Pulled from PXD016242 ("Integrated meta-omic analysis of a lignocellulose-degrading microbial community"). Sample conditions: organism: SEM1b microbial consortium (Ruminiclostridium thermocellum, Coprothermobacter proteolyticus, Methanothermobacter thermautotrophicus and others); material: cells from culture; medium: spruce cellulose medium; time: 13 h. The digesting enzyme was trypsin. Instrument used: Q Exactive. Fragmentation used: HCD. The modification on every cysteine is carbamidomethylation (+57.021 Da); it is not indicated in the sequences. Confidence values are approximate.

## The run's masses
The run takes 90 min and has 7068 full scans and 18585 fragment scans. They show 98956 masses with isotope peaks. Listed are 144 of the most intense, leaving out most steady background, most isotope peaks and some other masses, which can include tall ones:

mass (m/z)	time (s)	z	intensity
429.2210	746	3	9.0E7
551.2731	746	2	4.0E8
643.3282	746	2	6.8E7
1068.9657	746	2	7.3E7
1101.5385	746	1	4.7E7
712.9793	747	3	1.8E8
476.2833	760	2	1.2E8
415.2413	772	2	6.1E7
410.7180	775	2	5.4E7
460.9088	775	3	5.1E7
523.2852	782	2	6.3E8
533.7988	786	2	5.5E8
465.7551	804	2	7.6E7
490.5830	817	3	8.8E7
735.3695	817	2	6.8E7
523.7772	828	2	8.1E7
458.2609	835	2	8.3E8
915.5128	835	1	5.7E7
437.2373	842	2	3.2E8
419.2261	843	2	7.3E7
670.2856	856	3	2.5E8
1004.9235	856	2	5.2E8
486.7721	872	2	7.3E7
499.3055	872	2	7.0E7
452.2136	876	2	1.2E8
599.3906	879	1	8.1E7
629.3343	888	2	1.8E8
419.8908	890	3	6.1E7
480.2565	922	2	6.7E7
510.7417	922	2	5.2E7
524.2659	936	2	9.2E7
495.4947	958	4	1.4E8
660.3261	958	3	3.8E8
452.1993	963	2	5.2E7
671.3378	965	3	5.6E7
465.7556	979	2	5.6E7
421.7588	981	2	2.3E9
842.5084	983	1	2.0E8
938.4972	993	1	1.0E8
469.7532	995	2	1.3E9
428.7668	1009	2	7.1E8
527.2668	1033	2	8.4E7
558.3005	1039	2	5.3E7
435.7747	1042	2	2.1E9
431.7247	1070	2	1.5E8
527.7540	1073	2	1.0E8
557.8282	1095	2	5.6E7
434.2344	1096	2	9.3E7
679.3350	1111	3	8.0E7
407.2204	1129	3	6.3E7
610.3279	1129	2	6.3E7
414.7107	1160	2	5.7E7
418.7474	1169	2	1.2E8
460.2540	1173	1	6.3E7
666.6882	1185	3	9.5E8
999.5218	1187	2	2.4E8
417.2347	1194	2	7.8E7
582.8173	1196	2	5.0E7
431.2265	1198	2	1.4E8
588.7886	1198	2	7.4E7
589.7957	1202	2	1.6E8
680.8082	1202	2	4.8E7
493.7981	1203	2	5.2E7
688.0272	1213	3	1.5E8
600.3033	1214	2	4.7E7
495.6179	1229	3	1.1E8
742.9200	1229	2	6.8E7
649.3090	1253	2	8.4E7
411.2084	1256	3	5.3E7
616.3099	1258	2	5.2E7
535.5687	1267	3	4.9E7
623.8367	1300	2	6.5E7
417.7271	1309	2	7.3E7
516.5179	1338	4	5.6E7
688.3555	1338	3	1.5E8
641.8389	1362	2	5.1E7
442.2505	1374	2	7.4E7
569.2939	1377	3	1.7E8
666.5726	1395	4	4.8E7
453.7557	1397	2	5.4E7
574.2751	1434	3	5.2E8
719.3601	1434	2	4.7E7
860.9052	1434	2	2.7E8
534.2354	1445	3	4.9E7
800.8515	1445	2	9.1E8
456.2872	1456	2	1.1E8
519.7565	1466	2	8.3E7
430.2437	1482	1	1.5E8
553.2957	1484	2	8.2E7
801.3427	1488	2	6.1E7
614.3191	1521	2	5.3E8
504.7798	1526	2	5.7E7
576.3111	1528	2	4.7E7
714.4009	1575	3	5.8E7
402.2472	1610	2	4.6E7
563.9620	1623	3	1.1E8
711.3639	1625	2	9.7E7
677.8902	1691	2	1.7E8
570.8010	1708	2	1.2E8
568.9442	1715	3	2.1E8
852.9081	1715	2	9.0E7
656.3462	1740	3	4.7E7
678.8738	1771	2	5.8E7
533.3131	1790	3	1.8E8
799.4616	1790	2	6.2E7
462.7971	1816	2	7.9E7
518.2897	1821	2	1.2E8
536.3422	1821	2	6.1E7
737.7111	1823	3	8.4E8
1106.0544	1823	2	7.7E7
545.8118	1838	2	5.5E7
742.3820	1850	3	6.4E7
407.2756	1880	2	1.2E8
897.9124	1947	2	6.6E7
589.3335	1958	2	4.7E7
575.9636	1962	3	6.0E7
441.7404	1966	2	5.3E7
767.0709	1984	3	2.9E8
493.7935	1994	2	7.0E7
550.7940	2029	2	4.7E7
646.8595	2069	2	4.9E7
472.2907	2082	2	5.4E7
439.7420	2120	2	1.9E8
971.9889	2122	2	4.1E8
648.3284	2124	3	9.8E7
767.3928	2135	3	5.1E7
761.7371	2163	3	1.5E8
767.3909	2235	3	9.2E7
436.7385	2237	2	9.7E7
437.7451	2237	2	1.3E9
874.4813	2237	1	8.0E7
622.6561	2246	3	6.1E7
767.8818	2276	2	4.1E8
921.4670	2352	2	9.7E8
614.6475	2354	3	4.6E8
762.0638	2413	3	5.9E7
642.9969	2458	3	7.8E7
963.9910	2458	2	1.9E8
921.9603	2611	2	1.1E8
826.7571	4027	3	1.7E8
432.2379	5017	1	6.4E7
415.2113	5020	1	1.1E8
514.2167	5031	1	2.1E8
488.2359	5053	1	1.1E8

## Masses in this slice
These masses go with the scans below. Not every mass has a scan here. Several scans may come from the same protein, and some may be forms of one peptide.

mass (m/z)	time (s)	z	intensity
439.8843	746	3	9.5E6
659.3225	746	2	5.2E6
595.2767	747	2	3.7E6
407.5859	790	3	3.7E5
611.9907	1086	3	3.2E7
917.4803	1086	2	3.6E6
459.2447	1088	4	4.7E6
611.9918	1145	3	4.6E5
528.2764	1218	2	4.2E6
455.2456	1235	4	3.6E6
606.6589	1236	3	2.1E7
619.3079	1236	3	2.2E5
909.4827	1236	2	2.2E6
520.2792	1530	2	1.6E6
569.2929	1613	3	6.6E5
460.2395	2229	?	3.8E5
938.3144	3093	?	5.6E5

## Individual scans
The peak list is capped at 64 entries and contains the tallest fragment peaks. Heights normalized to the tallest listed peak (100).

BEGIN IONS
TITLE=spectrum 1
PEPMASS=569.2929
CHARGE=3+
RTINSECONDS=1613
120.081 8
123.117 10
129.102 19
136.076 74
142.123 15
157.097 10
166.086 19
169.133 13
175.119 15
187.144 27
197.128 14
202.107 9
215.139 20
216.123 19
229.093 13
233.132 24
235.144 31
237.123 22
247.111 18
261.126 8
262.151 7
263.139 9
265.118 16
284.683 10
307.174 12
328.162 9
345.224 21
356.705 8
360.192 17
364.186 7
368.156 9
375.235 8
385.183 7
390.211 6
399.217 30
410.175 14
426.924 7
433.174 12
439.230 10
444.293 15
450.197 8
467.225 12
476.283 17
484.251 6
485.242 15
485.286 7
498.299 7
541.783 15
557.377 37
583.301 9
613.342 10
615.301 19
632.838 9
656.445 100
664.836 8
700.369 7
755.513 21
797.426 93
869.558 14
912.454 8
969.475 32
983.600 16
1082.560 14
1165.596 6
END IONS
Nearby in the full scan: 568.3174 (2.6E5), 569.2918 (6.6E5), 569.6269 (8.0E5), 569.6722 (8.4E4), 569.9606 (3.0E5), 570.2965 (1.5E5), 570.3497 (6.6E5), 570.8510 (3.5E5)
Matched peaks: 797.426 y_7 | 136.076 Y immonium | 969.475 y_9 | 235.144 int. YV-28 | 399.217 y_7^2+ | 187.144 a_2 | 233.132 int. M[+15.9949]I-28 | 237.123 int. TY-28 | 215.139 b_2 | 615.301 y_11^2+ | 247.111 int. VM[+15.9949] | 360.192 b_3-18 | 476.283 y_4 | 265.118 int. TY | 175.119 y_1 | 541.783 y_10^2+ | 485.242 y_9^2+ | 1082.560 y_10 | 410.175 int. YVM[+15.9949] | 197.128 b_2-18 | 307.174 y_5^2+ | 433.174 int. M[+15.9949]IGD | 439.230 int. SHTL | 613.342 y_5 | 263.139 int. YV | 632.838 y_12-64^2+ | 583.301 y_11-64^2+ | 261.126 int. M[+15.9949]I | 912.454 y_8 | 375.235 y_3 | 664.836 y_12^2+ | 700.369 y_6 | 364.186 int. TYV | 262.151 y_2 | 390.211 y_7-18^2+ | 1165.596 y_11-64
Interpretation: ITYVM[+15.9949]IGDPSHTLSR
Est. probability: 0.99
Other contenders: none in contention

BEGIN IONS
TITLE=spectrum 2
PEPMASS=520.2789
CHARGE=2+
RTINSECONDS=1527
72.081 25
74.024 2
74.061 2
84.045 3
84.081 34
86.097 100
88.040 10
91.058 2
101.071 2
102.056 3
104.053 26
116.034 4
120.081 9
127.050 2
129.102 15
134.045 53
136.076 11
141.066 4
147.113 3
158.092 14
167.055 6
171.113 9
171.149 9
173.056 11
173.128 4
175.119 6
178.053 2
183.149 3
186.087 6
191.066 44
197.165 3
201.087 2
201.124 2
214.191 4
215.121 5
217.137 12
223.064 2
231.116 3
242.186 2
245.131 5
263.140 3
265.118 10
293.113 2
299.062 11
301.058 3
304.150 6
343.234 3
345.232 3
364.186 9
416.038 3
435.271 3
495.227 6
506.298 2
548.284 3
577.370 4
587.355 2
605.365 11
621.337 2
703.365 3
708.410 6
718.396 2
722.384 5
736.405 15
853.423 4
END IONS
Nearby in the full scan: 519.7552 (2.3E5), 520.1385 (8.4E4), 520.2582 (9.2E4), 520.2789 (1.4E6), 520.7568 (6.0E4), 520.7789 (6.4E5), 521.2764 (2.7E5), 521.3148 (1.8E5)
Matched peaks: 86.097 L/I immonium | 134.045 y_1 | 191.066 y_2 | 84.081 K-17 immonium | 104.053 M immonium | 72.081 V immonium | 736.405 b_6 | 217.137 int. MI-28 | 136.076 Y immonium | 173.056 y_2-18 | 605.365 b_5 | 265.118 int. TY | 88.040 D immonium | 171.113 int. IG | 364.186 int. TYV | 495.227 int. TYVM | 708.410 a_6 | 304.150 y_3 | 245.131 int. MI | 116.034 y_1-18 | 214.191 a_2 | 577.370 a_5 | 231.116 int. VM | 263.140 int. YV | 343.234 b_3 | 74.061 T immonium | 718.396 b_6-18 | 242.186 b_2 | 506.298 b_4 | 587.355 b_5-18
Interpretation: KITYVMIGD
Est. probability: 0.99
Other contenders: none in contention

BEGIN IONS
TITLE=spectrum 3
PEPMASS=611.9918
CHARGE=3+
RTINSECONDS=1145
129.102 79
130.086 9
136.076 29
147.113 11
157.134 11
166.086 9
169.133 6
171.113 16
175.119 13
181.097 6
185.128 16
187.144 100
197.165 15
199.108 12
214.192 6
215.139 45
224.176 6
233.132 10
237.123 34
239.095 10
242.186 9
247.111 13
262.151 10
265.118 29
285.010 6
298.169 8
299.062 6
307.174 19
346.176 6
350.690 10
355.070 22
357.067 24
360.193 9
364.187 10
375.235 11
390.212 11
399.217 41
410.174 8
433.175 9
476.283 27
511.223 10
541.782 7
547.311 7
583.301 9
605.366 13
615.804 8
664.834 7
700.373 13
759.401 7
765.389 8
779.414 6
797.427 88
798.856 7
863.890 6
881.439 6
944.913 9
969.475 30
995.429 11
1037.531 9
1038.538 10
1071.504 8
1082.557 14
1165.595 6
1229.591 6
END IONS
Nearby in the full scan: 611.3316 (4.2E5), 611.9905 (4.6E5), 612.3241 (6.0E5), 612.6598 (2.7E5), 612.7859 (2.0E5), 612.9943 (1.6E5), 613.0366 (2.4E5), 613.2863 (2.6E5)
Compared with scan 1, this peptide measures about 128.10 Da heavier. The peaks in common include scan 1's y_5^2+, y_6, y_7, y_7^2+, y_9, y_10, y_10^2+ and y_12^2+.
Matched peaks: 797.427 y_7 | 399.217 y_7^2+ | 969.475 y_9 | 136.076 Y immonium | 476.283 y_4 | 307.174 y_5^2+ | 1082.557 y_10 | 700.373 y_6 | 605.366 b_5 | 175.119 y_1 | 390.212 y_7-18^2+ | 375.235 y_3 | 1038.538 b_9 isotope | 511.223 int. TYVM[+15.9949] | 350.690 y_6^2+ | 364.187 int. TYV | 262.151 y_2 | 1037.531 b_9 | 360.193 int. VM[+15.9949]I | 242.186 b_2 | 433.175 int. M[+15.9949]IGD | 298.169 y_5-18^2+ | 410.174 int. YVM[+15.9949] | 541.782 y_10^2+ | 664.834 y_12^2+ | 224.176 b_2-18 | 779.414 y_7-18 | 1165.595 y_11-64 | 1229.591 y_11 | 214.192 a_2 | 346.176 int. TYV-18
Interpretation: KITYVM[+15.9949]IGDPSHTLSR
Est. probability: 0.99
Other contenders: none in contention

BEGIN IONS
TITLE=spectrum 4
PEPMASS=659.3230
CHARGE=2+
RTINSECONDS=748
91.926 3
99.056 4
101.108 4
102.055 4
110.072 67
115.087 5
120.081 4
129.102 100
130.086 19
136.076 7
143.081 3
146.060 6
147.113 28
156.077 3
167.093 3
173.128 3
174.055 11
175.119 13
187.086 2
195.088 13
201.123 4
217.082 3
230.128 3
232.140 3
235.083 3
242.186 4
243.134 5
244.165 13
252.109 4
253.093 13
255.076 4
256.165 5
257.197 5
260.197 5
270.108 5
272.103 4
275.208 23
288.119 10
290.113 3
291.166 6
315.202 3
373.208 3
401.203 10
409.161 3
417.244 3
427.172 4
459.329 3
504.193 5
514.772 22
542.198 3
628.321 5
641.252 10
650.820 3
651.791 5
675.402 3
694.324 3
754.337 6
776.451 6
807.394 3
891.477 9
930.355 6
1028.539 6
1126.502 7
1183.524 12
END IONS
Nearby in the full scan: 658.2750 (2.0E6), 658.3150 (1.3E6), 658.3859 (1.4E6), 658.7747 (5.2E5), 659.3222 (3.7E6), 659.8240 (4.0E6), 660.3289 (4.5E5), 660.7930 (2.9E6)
Matched peaks: 129.102 y_1-18 | 110.072 H immonium | 147.113 y_1 | 275.208 y_2 | 514.772 y_9^2+ | 130.086 y_1-17 | 401.203 int. SEAI | 288.119 int. SEA | 891.477 y_8 | 776.451 y_7 | 930.355 b_8 | 1028.539 y_9 | 270.108 int. SEA-18 | 257.197 y_2-18 | 102.055 E immonium | 427.172 b_3 | 101.108 K immonium | 272.103 b_2-18 | 459.329 y_4 | 675.402 y_6 | 409.161 b_3-18 | 290.113 b_2 | 542.198 b_4
Interpretation: AW[+31.9898]HDTSEAIKK
Est. probability: 0.90
Other contenders: none in contention

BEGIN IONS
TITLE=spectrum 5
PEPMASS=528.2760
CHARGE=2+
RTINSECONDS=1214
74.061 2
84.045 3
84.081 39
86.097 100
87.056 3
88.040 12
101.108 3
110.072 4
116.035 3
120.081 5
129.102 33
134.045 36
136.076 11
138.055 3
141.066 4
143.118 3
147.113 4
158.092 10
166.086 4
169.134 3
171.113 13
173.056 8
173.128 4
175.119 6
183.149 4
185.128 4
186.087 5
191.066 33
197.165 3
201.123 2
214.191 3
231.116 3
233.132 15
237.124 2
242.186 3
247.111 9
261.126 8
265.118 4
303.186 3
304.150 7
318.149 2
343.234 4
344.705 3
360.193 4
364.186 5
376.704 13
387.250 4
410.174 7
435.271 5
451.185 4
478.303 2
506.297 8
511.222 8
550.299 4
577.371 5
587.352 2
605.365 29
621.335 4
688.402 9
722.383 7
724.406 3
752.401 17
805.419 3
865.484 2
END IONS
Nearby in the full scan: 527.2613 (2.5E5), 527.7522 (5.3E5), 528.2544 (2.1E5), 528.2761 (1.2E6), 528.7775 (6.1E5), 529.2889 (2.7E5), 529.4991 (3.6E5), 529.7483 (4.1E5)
Relative to scan 2, the neutral mass is about 15.99 Da heavier. Recurring here: that scan's b_2, b_3, b_4, b_5, y_1, y_2 and y_3. Moved by the same mass: that scan's b_6 to 752.401.
Matched peaks: 86.097 L/I immonium | 84.081 K-17 immonium | 134.045 y_1 | 191.066 y_2 | 605.365 b_5 | 752.401 b_6 | 233.132 int. M[+15.9949]I-28 | 171.113 int. IG | 376.704 b_6^2+ | 88.040 D immonium | 136.076 Y immonium | 247.111 int. VM[+15.9949] | 688.402 b_6-64 | 261.126 int. M[+15.9949]I | 506.297 b_4 | 173.056 y_2-18 | 511.222 int. TYVM[+15.9949] | 304.150 y_3 | 410.174 int. YVM[+15.9949] | 577.371 a_5 | 364.186 int. TYV | 343.234 b_3 | 451.185 y_4 | 265.118 int. TY | 360.193 int. VM[+15.9949]I | 242.186 b_2 | 724.406 a_6 | 303.186 b_5^2+ | 101.108 a_1 | 143.118 int. IG-28 | 214.191 a_2 | 116.035 y_1-18 | 478.303 a_4 | 237.124 int. TY-28 | 587.352 b_5-18 | 318.149 int. M[+15.9949]IG | 74.061 T immonium | 865.484 b_7
Interpretation: KITYVM[+15.9949]IGD
Est. probability: 0.99
Other contenders: none in contention

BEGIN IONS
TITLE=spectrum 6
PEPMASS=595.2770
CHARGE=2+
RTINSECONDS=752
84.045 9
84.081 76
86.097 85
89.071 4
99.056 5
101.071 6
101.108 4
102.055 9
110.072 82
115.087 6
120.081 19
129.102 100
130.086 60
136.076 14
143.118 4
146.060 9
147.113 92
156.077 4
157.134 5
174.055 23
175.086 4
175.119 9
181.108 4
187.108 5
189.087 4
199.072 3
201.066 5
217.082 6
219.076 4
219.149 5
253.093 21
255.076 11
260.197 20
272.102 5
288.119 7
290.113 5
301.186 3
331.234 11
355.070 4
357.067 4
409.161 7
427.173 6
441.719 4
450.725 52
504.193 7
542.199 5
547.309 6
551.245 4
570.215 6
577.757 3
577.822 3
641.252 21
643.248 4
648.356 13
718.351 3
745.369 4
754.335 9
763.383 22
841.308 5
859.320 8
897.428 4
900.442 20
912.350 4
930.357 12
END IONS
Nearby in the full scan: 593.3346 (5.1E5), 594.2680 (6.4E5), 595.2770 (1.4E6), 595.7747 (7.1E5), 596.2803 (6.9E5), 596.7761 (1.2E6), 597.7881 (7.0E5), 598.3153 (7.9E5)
Compared with scan 4, the neutral mass is about 128.09 Da lighter. Shared peaks include that scan's b_2, b_3, b_4, b_8 and y_1. Shifted by that mass: scan 4's y_4 to 331.234 (y_3 here), y_6 to 547.309 (y_5 here), y_7 to 648.356 (y_6 here), y_8 to 763.383 (y_7 here), y_9 to 900.442 (y_8 here).
Matched peaks: 129.102 y_1-18 | 147.113 y_1 | 86.097 L/I immonium | 110.072 H immonium | 84.081 K-17 immonium | 130.086 y_1-17 | 450.725 y_8^2+ | 763.383 y_7 | 253.093 int. HD | 260.197 y_2 | 900.442 y_8 | 648.356 y_6 | 930.357 b_8 | 331.234 y_3 | 102.055 E immonium | 84.045 E-18 immonium | 859.320 b_7 | 409.161 b_3-18 | 288.119 int. SEA | 427.173 b_3 | 217.082 int. DT | 547.309 y_5 | 542.199 b_4 | 290.113 b_2 | 272.102 b_2-18 | 841.308 b_7-18 | 643.248 b_5 | 745.369 y_7-18 | 551.245 y_9-17^2+ | 101.108 K immonium | 912.350 b_8-18 | 441.719 y_8-18^2+ | 189.087 int. TS | 199.072 int. DT-18
Interpretation: AW[+31.9898]HDTSEAIK
Est. probability: 0.90
Other contenders: none in contention

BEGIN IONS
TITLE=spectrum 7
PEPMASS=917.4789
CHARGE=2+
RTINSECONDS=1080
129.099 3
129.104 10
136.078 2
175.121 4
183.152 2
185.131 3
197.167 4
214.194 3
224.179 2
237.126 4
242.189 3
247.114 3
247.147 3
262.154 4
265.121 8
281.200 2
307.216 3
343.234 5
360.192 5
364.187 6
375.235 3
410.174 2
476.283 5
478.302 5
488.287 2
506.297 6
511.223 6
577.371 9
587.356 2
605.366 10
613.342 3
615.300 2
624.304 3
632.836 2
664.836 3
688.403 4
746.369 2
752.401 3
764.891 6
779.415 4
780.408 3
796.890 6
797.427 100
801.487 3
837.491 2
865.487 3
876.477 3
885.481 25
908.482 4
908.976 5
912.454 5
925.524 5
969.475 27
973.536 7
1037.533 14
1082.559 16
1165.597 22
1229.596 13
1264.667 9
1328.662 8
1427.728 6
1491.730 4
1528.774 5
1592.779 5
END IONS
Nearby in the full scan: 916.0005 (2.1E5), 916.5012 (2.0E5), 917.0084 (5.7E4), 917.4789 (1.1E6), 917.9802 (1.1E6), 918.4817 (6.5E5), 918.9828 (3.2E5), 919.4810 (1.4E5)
The same neutral mass as scan 3, in a different charge state. The peaks in common include scan 3's y_2, y_3, y_4, y_7, y_9, y_10, y_11 and y_12^2+.
Matched peaks: 797.427 y_7 | 969.475 y_9 | 885.481 parent-64^2+ | 1165.597 y_11-64 | 1082.559 y_10 | 1037.533 b_9 | 1229.596 y_11 | 605.366 b_5 | 577.371 a_5 | 1264.667 y_12-64 | 1328.662 y_12 | 973.536 b_9-64 | 796.890 y_14^2+ | 511.223 int. TYVM[+15.9949] | 764.891 y_14-64^2+ | 364.187 int. TYV | 1427.728 y_13-64 | 506.297 b_4 | 1528.774 y_14-64 | 478.302 a_4 | 343.234 b_3 | 908.976 parent-17^2+ | 1592.779 y_14 | 912.454 y_8 | 476.283 y_4 | 688.403 b_6-64 | 779.415 y_7-18 | 1491.730 y_13 | 175.121 y_1 | 262.154 y_2 | 908.482 parent-18^2+ | 865.487 b_7 | 664.836 y_12^2+ | 375.235 y_3 | 801.487 b_7-64 | 613.342 y_5 | 242.189 b_2 | 780.408 y_7-17 | 752.401 b_6 | 214.194 a_2 | 136.078 Y immonium | 746.369 y_13^2+ | 837.491 a_7 | 410.174 int. YVM[+15.9949] | 615.300 y_11^2+ | 587.356 b_5-18 | 632.836 y_12-64^2+ | 224.179 b_2-18 | 488.287 b_4-18
Interpretation: KITYVM[+15.9949]IGDPSHTLSR
Est. probability: 0.99
Other contenders: none in contention

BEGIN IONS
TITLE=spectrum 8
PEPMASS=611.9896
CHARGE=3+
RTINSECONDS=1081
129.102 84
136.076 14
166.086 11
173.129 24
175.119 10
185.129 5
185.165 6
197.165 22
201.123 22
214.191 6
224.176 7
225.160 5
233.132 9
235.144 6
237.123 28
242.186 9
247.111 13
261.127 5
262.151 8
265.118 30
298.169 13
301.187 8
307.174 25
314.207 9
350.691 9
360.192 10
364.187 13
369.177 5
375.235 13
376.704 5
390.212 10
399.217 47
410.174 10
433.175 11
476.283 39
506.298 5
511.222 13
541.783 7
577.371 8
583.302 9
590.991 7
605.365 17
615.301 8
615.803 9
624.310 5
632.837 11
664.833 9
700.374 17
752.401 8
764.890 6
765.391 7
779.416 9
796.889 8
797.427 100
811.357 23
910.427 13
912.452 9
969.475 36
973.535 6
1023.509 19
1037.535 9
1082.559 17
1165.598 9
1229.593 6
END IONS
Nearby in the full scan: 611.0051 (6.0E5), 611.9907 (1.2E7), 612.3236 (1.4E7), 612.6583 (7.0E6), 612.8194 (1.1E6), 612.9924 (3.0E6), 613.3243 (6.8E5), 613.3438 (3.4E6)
The same neutral mass as scan 7, in a different charge state and at about the same time. Recurring here: that scan's y_7, y_8, y_9, y_10, y_11, y_11^2+, y_12^2+ and y_14^2+.
Matched peaks: 797.427 y_7 | 399.217 y_7^2+ | 476.283 y_4 | 969.475 y_9 | 265.118 int. TY | 237.123 int. TY-28 | 307.174 y_5^2+ | 173.129 int. LS-28 | 201.123 int. LS | 700.374 y_6 | 605.365 b_5 | 1082.559 y_10 | 136.076 Y immonium | 247.111 int. VM[+15.9949] | 364.187 int. TYV | 298.169 y_5-18^2+ | 375.235 y_3 | 511.222 int. TYVM[+15.9949] | 632.837 y_12-64^2+ | 433.175 int. M[+15.9949]IGD | 360.192 int. VM[+15.9949]I | 390.212 y_7-18^2+ | 410.174 int. YVM[+15.9949] | 175.119 y_1 | 912.452 y_8 | 1037.535 b_9 | 1165.598 y_11-64 | 779.416 y_7-18 | 242.186 b_2 | 615.803 y_11^2+ isotope | 233.132 int. M[+15.9949]I-28 | 664.833 y_12^2+ | 350.691 y_6^2+ | 583.302 y_11-64^2+ | 615.301 y_11^2+ | 262.151 y_2 | 752.401 b_6 | 577.371 a_5 | 796.889 y_14^2+ | 541.783 y_10^2+ | 765.391 y_14-64^2+ isotope | 224.176 b_2-18 | 973.535 b_9-64 | 214.191 a_2 | 1229.593 y_11 | 764.890 y_14-64^2+ | 376.704 b_6^2+ | 225.160 b_2-17 | 506.298 b_4 | 261.127 int. M[+15.9949]I
Interpretation: KITYVM[+15.9949]IGDPSHTLSR
Est. probability: 0.99
Other contenders: none in contention

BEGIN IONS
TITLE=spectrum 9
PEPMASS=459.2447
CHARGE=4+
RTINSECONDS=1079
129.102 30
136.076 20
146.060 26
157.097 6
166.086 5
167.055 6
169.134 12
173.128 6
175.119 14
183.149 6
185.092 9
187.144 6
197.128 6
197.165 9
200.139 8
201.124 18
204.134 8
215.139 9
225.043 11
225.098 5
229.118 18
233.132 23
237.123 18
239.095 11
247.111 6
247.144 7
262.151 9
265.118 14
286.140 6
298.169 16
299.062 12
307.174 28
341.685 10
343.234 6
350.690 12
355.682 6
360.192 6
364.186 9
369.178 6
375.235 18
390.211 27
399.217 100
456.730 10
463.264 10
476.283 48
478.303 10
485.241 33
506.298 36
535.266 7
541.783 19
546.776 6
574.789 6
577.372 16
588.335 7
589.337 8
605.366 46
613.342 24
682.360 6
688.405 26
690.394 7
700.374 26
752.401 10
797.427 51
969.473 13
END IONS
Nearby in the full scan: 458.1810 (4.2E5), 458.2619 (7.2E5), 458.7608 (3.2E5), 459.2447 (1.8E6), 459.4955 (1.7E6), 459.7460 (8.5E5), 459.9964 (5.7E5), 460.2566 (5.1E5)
The same neutral mass as scan 8, at another charge and at about the same time. Recurring here: scan 8's y_4, y_5^2+, y_6, y_6^2+, y_7, y_7^2+, y_9 and y_10^2+.
Matched peaks: 399.217 y_7^2+ | 797.427 y_7 | 476.283 y_4 | 605.366 b_5 | 506.298 b_4 | 485.241 y_9^2+ | 307.174 y_5^2+ | 390.211 y_7-18^2+ | 700.374 y_6 | 688.405 b_6-64 | 613.342 y_5 | 136.076 Y immonium | 541.783 y_10^2+ | 201.124 int. LS | 237.123 int. TY-28 | 375.235 y_3 | 577.372 a_5 | 298.169 y_5-18^2+ | 265.118 int. TY | 175.119 y_1 | 969.473 y_9 | 350.690 y_6^2+ | 456.730 y_8^2+ | 478.303 a_4 | 341.685 y_6-18^2+ | 752.401 b_6 | 215.139 int. IT | 262.151 y_2 | 185.092 int. PS | 364.186 int. TYV | 588.335 b_5-17 | 157.097 int. PS-28 | 187.144 int. IT-28 | 286.140 int. IGD | 247.111 int. VM[+15.9949] | 343.234 b_3 | 197.128 int. IT-18 | 173.128 int. LS-28 | 682.360 y_6-18 | 225.098 int. SH
Interpretation: KITYVM[+15.9949]IGDPSHTLSR
Est. probability: 0.99
Other contenders: none in contention

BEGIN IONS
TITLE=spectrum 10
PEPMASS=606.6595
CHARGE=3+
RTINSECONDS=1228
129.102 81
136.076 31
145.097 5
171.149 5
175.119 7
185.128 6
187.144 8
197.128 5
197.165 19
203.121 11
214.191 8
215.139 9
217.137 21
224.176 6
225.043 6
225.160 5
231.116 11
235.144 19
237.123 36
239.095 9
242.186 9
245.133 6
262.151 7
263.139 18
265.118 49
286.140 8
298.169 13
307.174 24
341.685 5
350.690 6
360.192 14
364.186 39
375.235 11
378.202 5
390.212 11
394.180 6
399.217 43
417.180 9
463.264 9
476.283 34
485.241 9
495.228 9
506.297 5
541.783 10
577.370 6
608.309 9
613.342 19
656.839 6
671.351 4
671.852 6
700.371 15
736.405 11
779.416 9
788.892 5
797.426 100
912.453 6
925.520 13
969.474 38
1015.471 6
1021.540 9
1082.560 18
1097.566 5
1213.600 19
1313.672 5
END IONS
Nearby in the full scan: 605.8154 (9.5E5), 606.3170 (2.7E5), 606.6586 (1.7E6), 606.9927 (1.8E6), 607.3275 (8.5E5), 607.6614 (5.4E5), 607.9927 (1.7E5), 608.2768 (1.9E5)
Against scan 7, the neutral mass is about 15.99 Da lighter. The peaks in common include that scan's y_2, y_3, y_4, y_5, y_7, y_8, y_9 and y_10. Shifted by that mass, divided by the ion's charge: that scan's b_6 to 736.405, b_9 to 1021.540, y_11 to 1213.600, y_12^2+ to 656.839, y_14^2+ to 788.892.
Matched peaks: 797.426 y_7 | 265.118 int. TY | 399.217 y_7^2+ | 364.186 int. TYV | 969.474 y_9 | 237.123 int. TY-28 | 476.283 y_4 | 136.076 Y immonium | 307.174 y_5^2+ | 217.137 int. MI-28 | 613.342 y_5 | 1213.600 y_11 | 235.144 int. YV-28 | 263.139 int. YV | 1082.560 y_10 | 700.371 y_6 | 360.192 b_6-17^2+ | 298.169 y_5-18^2+ | 231.116 int. VM | 375.235 y_3 | 736.405 b_6 | 203.121 int. VM-28 | 390.212 y_7-18^2+ | 541.783 y_10^2+ | 215.139 int. IT | 485.241 y_9^2+ | 242.186 b_2 | 417.180 int. MIGD | 495.228 int. TYVM | 1021.540 b_9 | 779.416 y_7-18 | 214.191 a_2 | 286.140 int. IGD | 187.144 int. IT-28 | 175.119 y_1 | 262.151 y_2 | 245.133 int. MI | 656.839 y_12^2+ | 394.180 int. YVM | 224.176 b_2-18 | 671.852 b_12^2+ | 350.690 y_6^2+ | 912.453 y_8 | 341.685 y_6-18^2+ | 788.892 y_14^2+ | 197.128 int. IT-18 | 506.297 b_4 | 225.160 b_2-17 | 378.202 int. ITY
Interpretation: KITYVMIGDPSHTLSR
Est. probability: 0.99
Other contenders: none in contention

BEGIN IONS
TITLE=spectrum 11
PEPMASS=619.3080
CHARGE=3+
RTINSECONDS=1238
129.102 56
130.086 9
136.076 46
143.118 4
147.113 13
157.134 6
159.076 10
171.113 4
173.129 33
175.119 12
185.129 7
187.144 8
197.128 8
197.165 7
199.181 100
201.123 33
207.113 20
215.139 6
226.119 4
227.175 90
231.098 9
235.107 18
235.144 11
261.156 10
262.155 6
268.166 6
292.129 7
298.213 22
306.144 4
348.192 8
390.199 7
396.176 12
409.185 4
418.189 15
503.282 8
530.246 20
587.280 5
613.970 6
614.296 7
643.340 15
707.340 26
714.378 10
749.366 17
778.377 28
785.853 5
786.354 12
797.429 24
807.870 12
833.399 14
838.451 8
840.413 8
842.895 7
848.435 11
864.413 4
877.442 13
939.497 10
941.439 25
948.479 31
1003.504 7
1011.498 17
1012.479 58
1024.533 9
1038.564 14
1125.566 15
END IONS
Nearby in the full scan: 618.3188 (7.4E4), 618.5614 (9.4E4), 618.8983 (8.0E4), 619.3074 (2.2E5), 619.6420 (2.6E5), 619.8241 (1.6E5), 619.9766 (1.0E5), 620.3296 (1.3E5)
Matched peaks: nothing assigned
Interpretation: unassigned

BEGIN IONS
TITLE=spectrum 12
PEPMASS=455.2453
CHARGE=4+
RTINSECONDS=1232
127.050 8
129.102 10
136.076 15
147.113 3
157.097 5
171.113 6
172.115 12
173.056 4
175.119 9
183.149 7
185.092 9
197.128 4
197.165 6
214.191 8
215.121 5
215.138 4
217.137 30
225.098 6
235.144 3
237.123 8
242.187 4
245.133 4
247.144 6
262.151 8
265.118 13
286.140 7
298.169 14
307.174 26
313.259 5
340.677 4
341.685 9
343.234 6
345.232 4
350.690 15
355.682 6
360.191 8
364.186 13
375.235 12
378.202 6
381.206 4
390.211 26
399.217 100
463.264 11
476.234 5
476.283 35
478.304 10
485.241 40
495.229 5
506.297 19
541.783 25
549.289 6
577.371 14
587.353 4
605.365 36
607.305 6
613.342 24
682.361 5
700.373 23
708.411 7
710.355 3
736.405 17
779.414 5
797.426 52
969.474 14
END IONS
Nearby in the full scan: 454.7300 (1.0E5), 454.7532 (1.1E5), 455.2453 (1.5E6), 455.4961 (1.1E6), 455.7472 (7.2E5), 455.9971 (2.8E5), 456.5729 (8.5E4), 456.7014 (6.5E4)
Same neutral mass as scan 10, at another charge and at about the same time. Shared peaks include scan 10's y_5^2+, y_6, y_6^2+, y_7, y_7^2+, y_9, y_9^2+ and y_10^2+.
Matched peaks: 399.217 y_7^2+ | 797.426 y_7 | 485.241 y_9^2+ | 605.365 b_5 | 476.283 y_4 | 217.137 int. MI-28 | 307.174 y_5^2+ | 390.211 y_7-18^2+ | 541.783 y_10^2+ | 613.342 y_5 | 700.373 y_6 | 506.297 b_4 | 736.405 b_6 | 136.076 Y immonium | 350.690 y_6^2+ | 577.371 a_5 | 969.474 y_9 | 298.169 y_5-18^2+ | 364.186 int. TYV | 265.118 int. TY | 375.235 y_3 | 478.304 a_4 | 175.119 y_1 | 341.685 y_6-18^2+ | 185.092 int. PS | 214.191 a_2 | 237.123 int. TY-28 | 262.151 y_2 | 360.191 b_6-17^2+ | 708.411 a_6 | 286.140 int. IGD | 171.113 int. IG | 607.305 y_11^2+ | 225.098 int. SH | 343.234 b_3 | 378.202 int. ITY | 157.097 int. PS-28 | 779.414 y_7-18 | 682.361 y_6-18 | 495.229 int. TYVM | 476.234 y_9-18^2+ | 245.133 int. MI | 587.353 b_5-18 | 242.187 b_2 | 215.138 int. IT | 173.056 int. GD | 197.128 int. IT-18
Interpretation: KITYVMIGDPSHTLSR
Est. probability: 0.99
Other contenders: none in contention

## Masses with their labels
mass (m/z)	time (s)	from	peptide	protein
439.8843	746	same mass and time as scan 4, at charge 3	AW[+31.9898]HDTSEAIKK	Alkyl hydroperoxide reductase C (A3DGV4)
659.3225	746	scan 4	AW[+31.9898]HDTSEAIKK	Alkyl hydroperoxide reductase C (A3DGV4)
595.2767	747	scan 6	AW[+31.9898]HDTSEAIK	Alkyl hydroperoxide reductase C (A3DGV4)
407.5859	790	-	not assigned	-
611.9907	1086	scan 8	KITYVM[+15.9949]IGDPSHTLSR	Alkyl hydroperoxide reductase C (A3DGV4)
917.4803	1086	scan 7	KITYVM[+15.9949]IGDPSHTLSR	Alkyl hydroperoxide reductase C (A3DGV4)
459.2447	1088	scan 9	KITYVM[+15.9949]IGDPSHTLSR	Alkyl hydroperoxide reductase C (A3DGV4)
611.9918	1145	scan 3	KITYVM[+15.9949]IGDPSHTLSR	Alkyl hydroperoxide reductase C (A3DGV4)
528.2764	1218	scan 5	KITYVM[+15.9949]IGD	Alkyl hydroperoxide reductase C (A3DGV4)
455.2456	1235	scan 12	KITYVMIGDPSHTLSR	Alkyl hydroperoxide reductase C (A3DGV4)
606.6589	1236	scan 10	KITYVMIGDPSHTLSR	Alkyl hydroperoxide reductase C (A3DGV4)
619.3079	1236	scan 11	not assigned	-
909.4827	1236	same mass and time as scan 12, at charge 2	KITYVMIGDPSHTLSR	Alkyl hydroperoxide reductase C (A3DGV4)
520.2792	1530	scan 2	KITYVMIGD	Alkyl hydroperoxide reductase C (A3DGV4)
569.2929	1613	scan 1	ITYVM[+15.9949]IGDPSHTLSR	Alkyl hydroperoxide reductase C (A3DGV4)
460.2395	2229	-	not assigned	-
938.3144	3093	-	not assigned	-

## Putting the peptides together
- Scans 1, 2, 3, 4, 5, 6, 7, 8, 9, 10 and 12: 5 peptides of Alkyl hydroperoxide reductase C (Cthe_1965, A3DGV4, Acetivibrio thermocellus). These scans cover residues 81-106 of its 187 residues.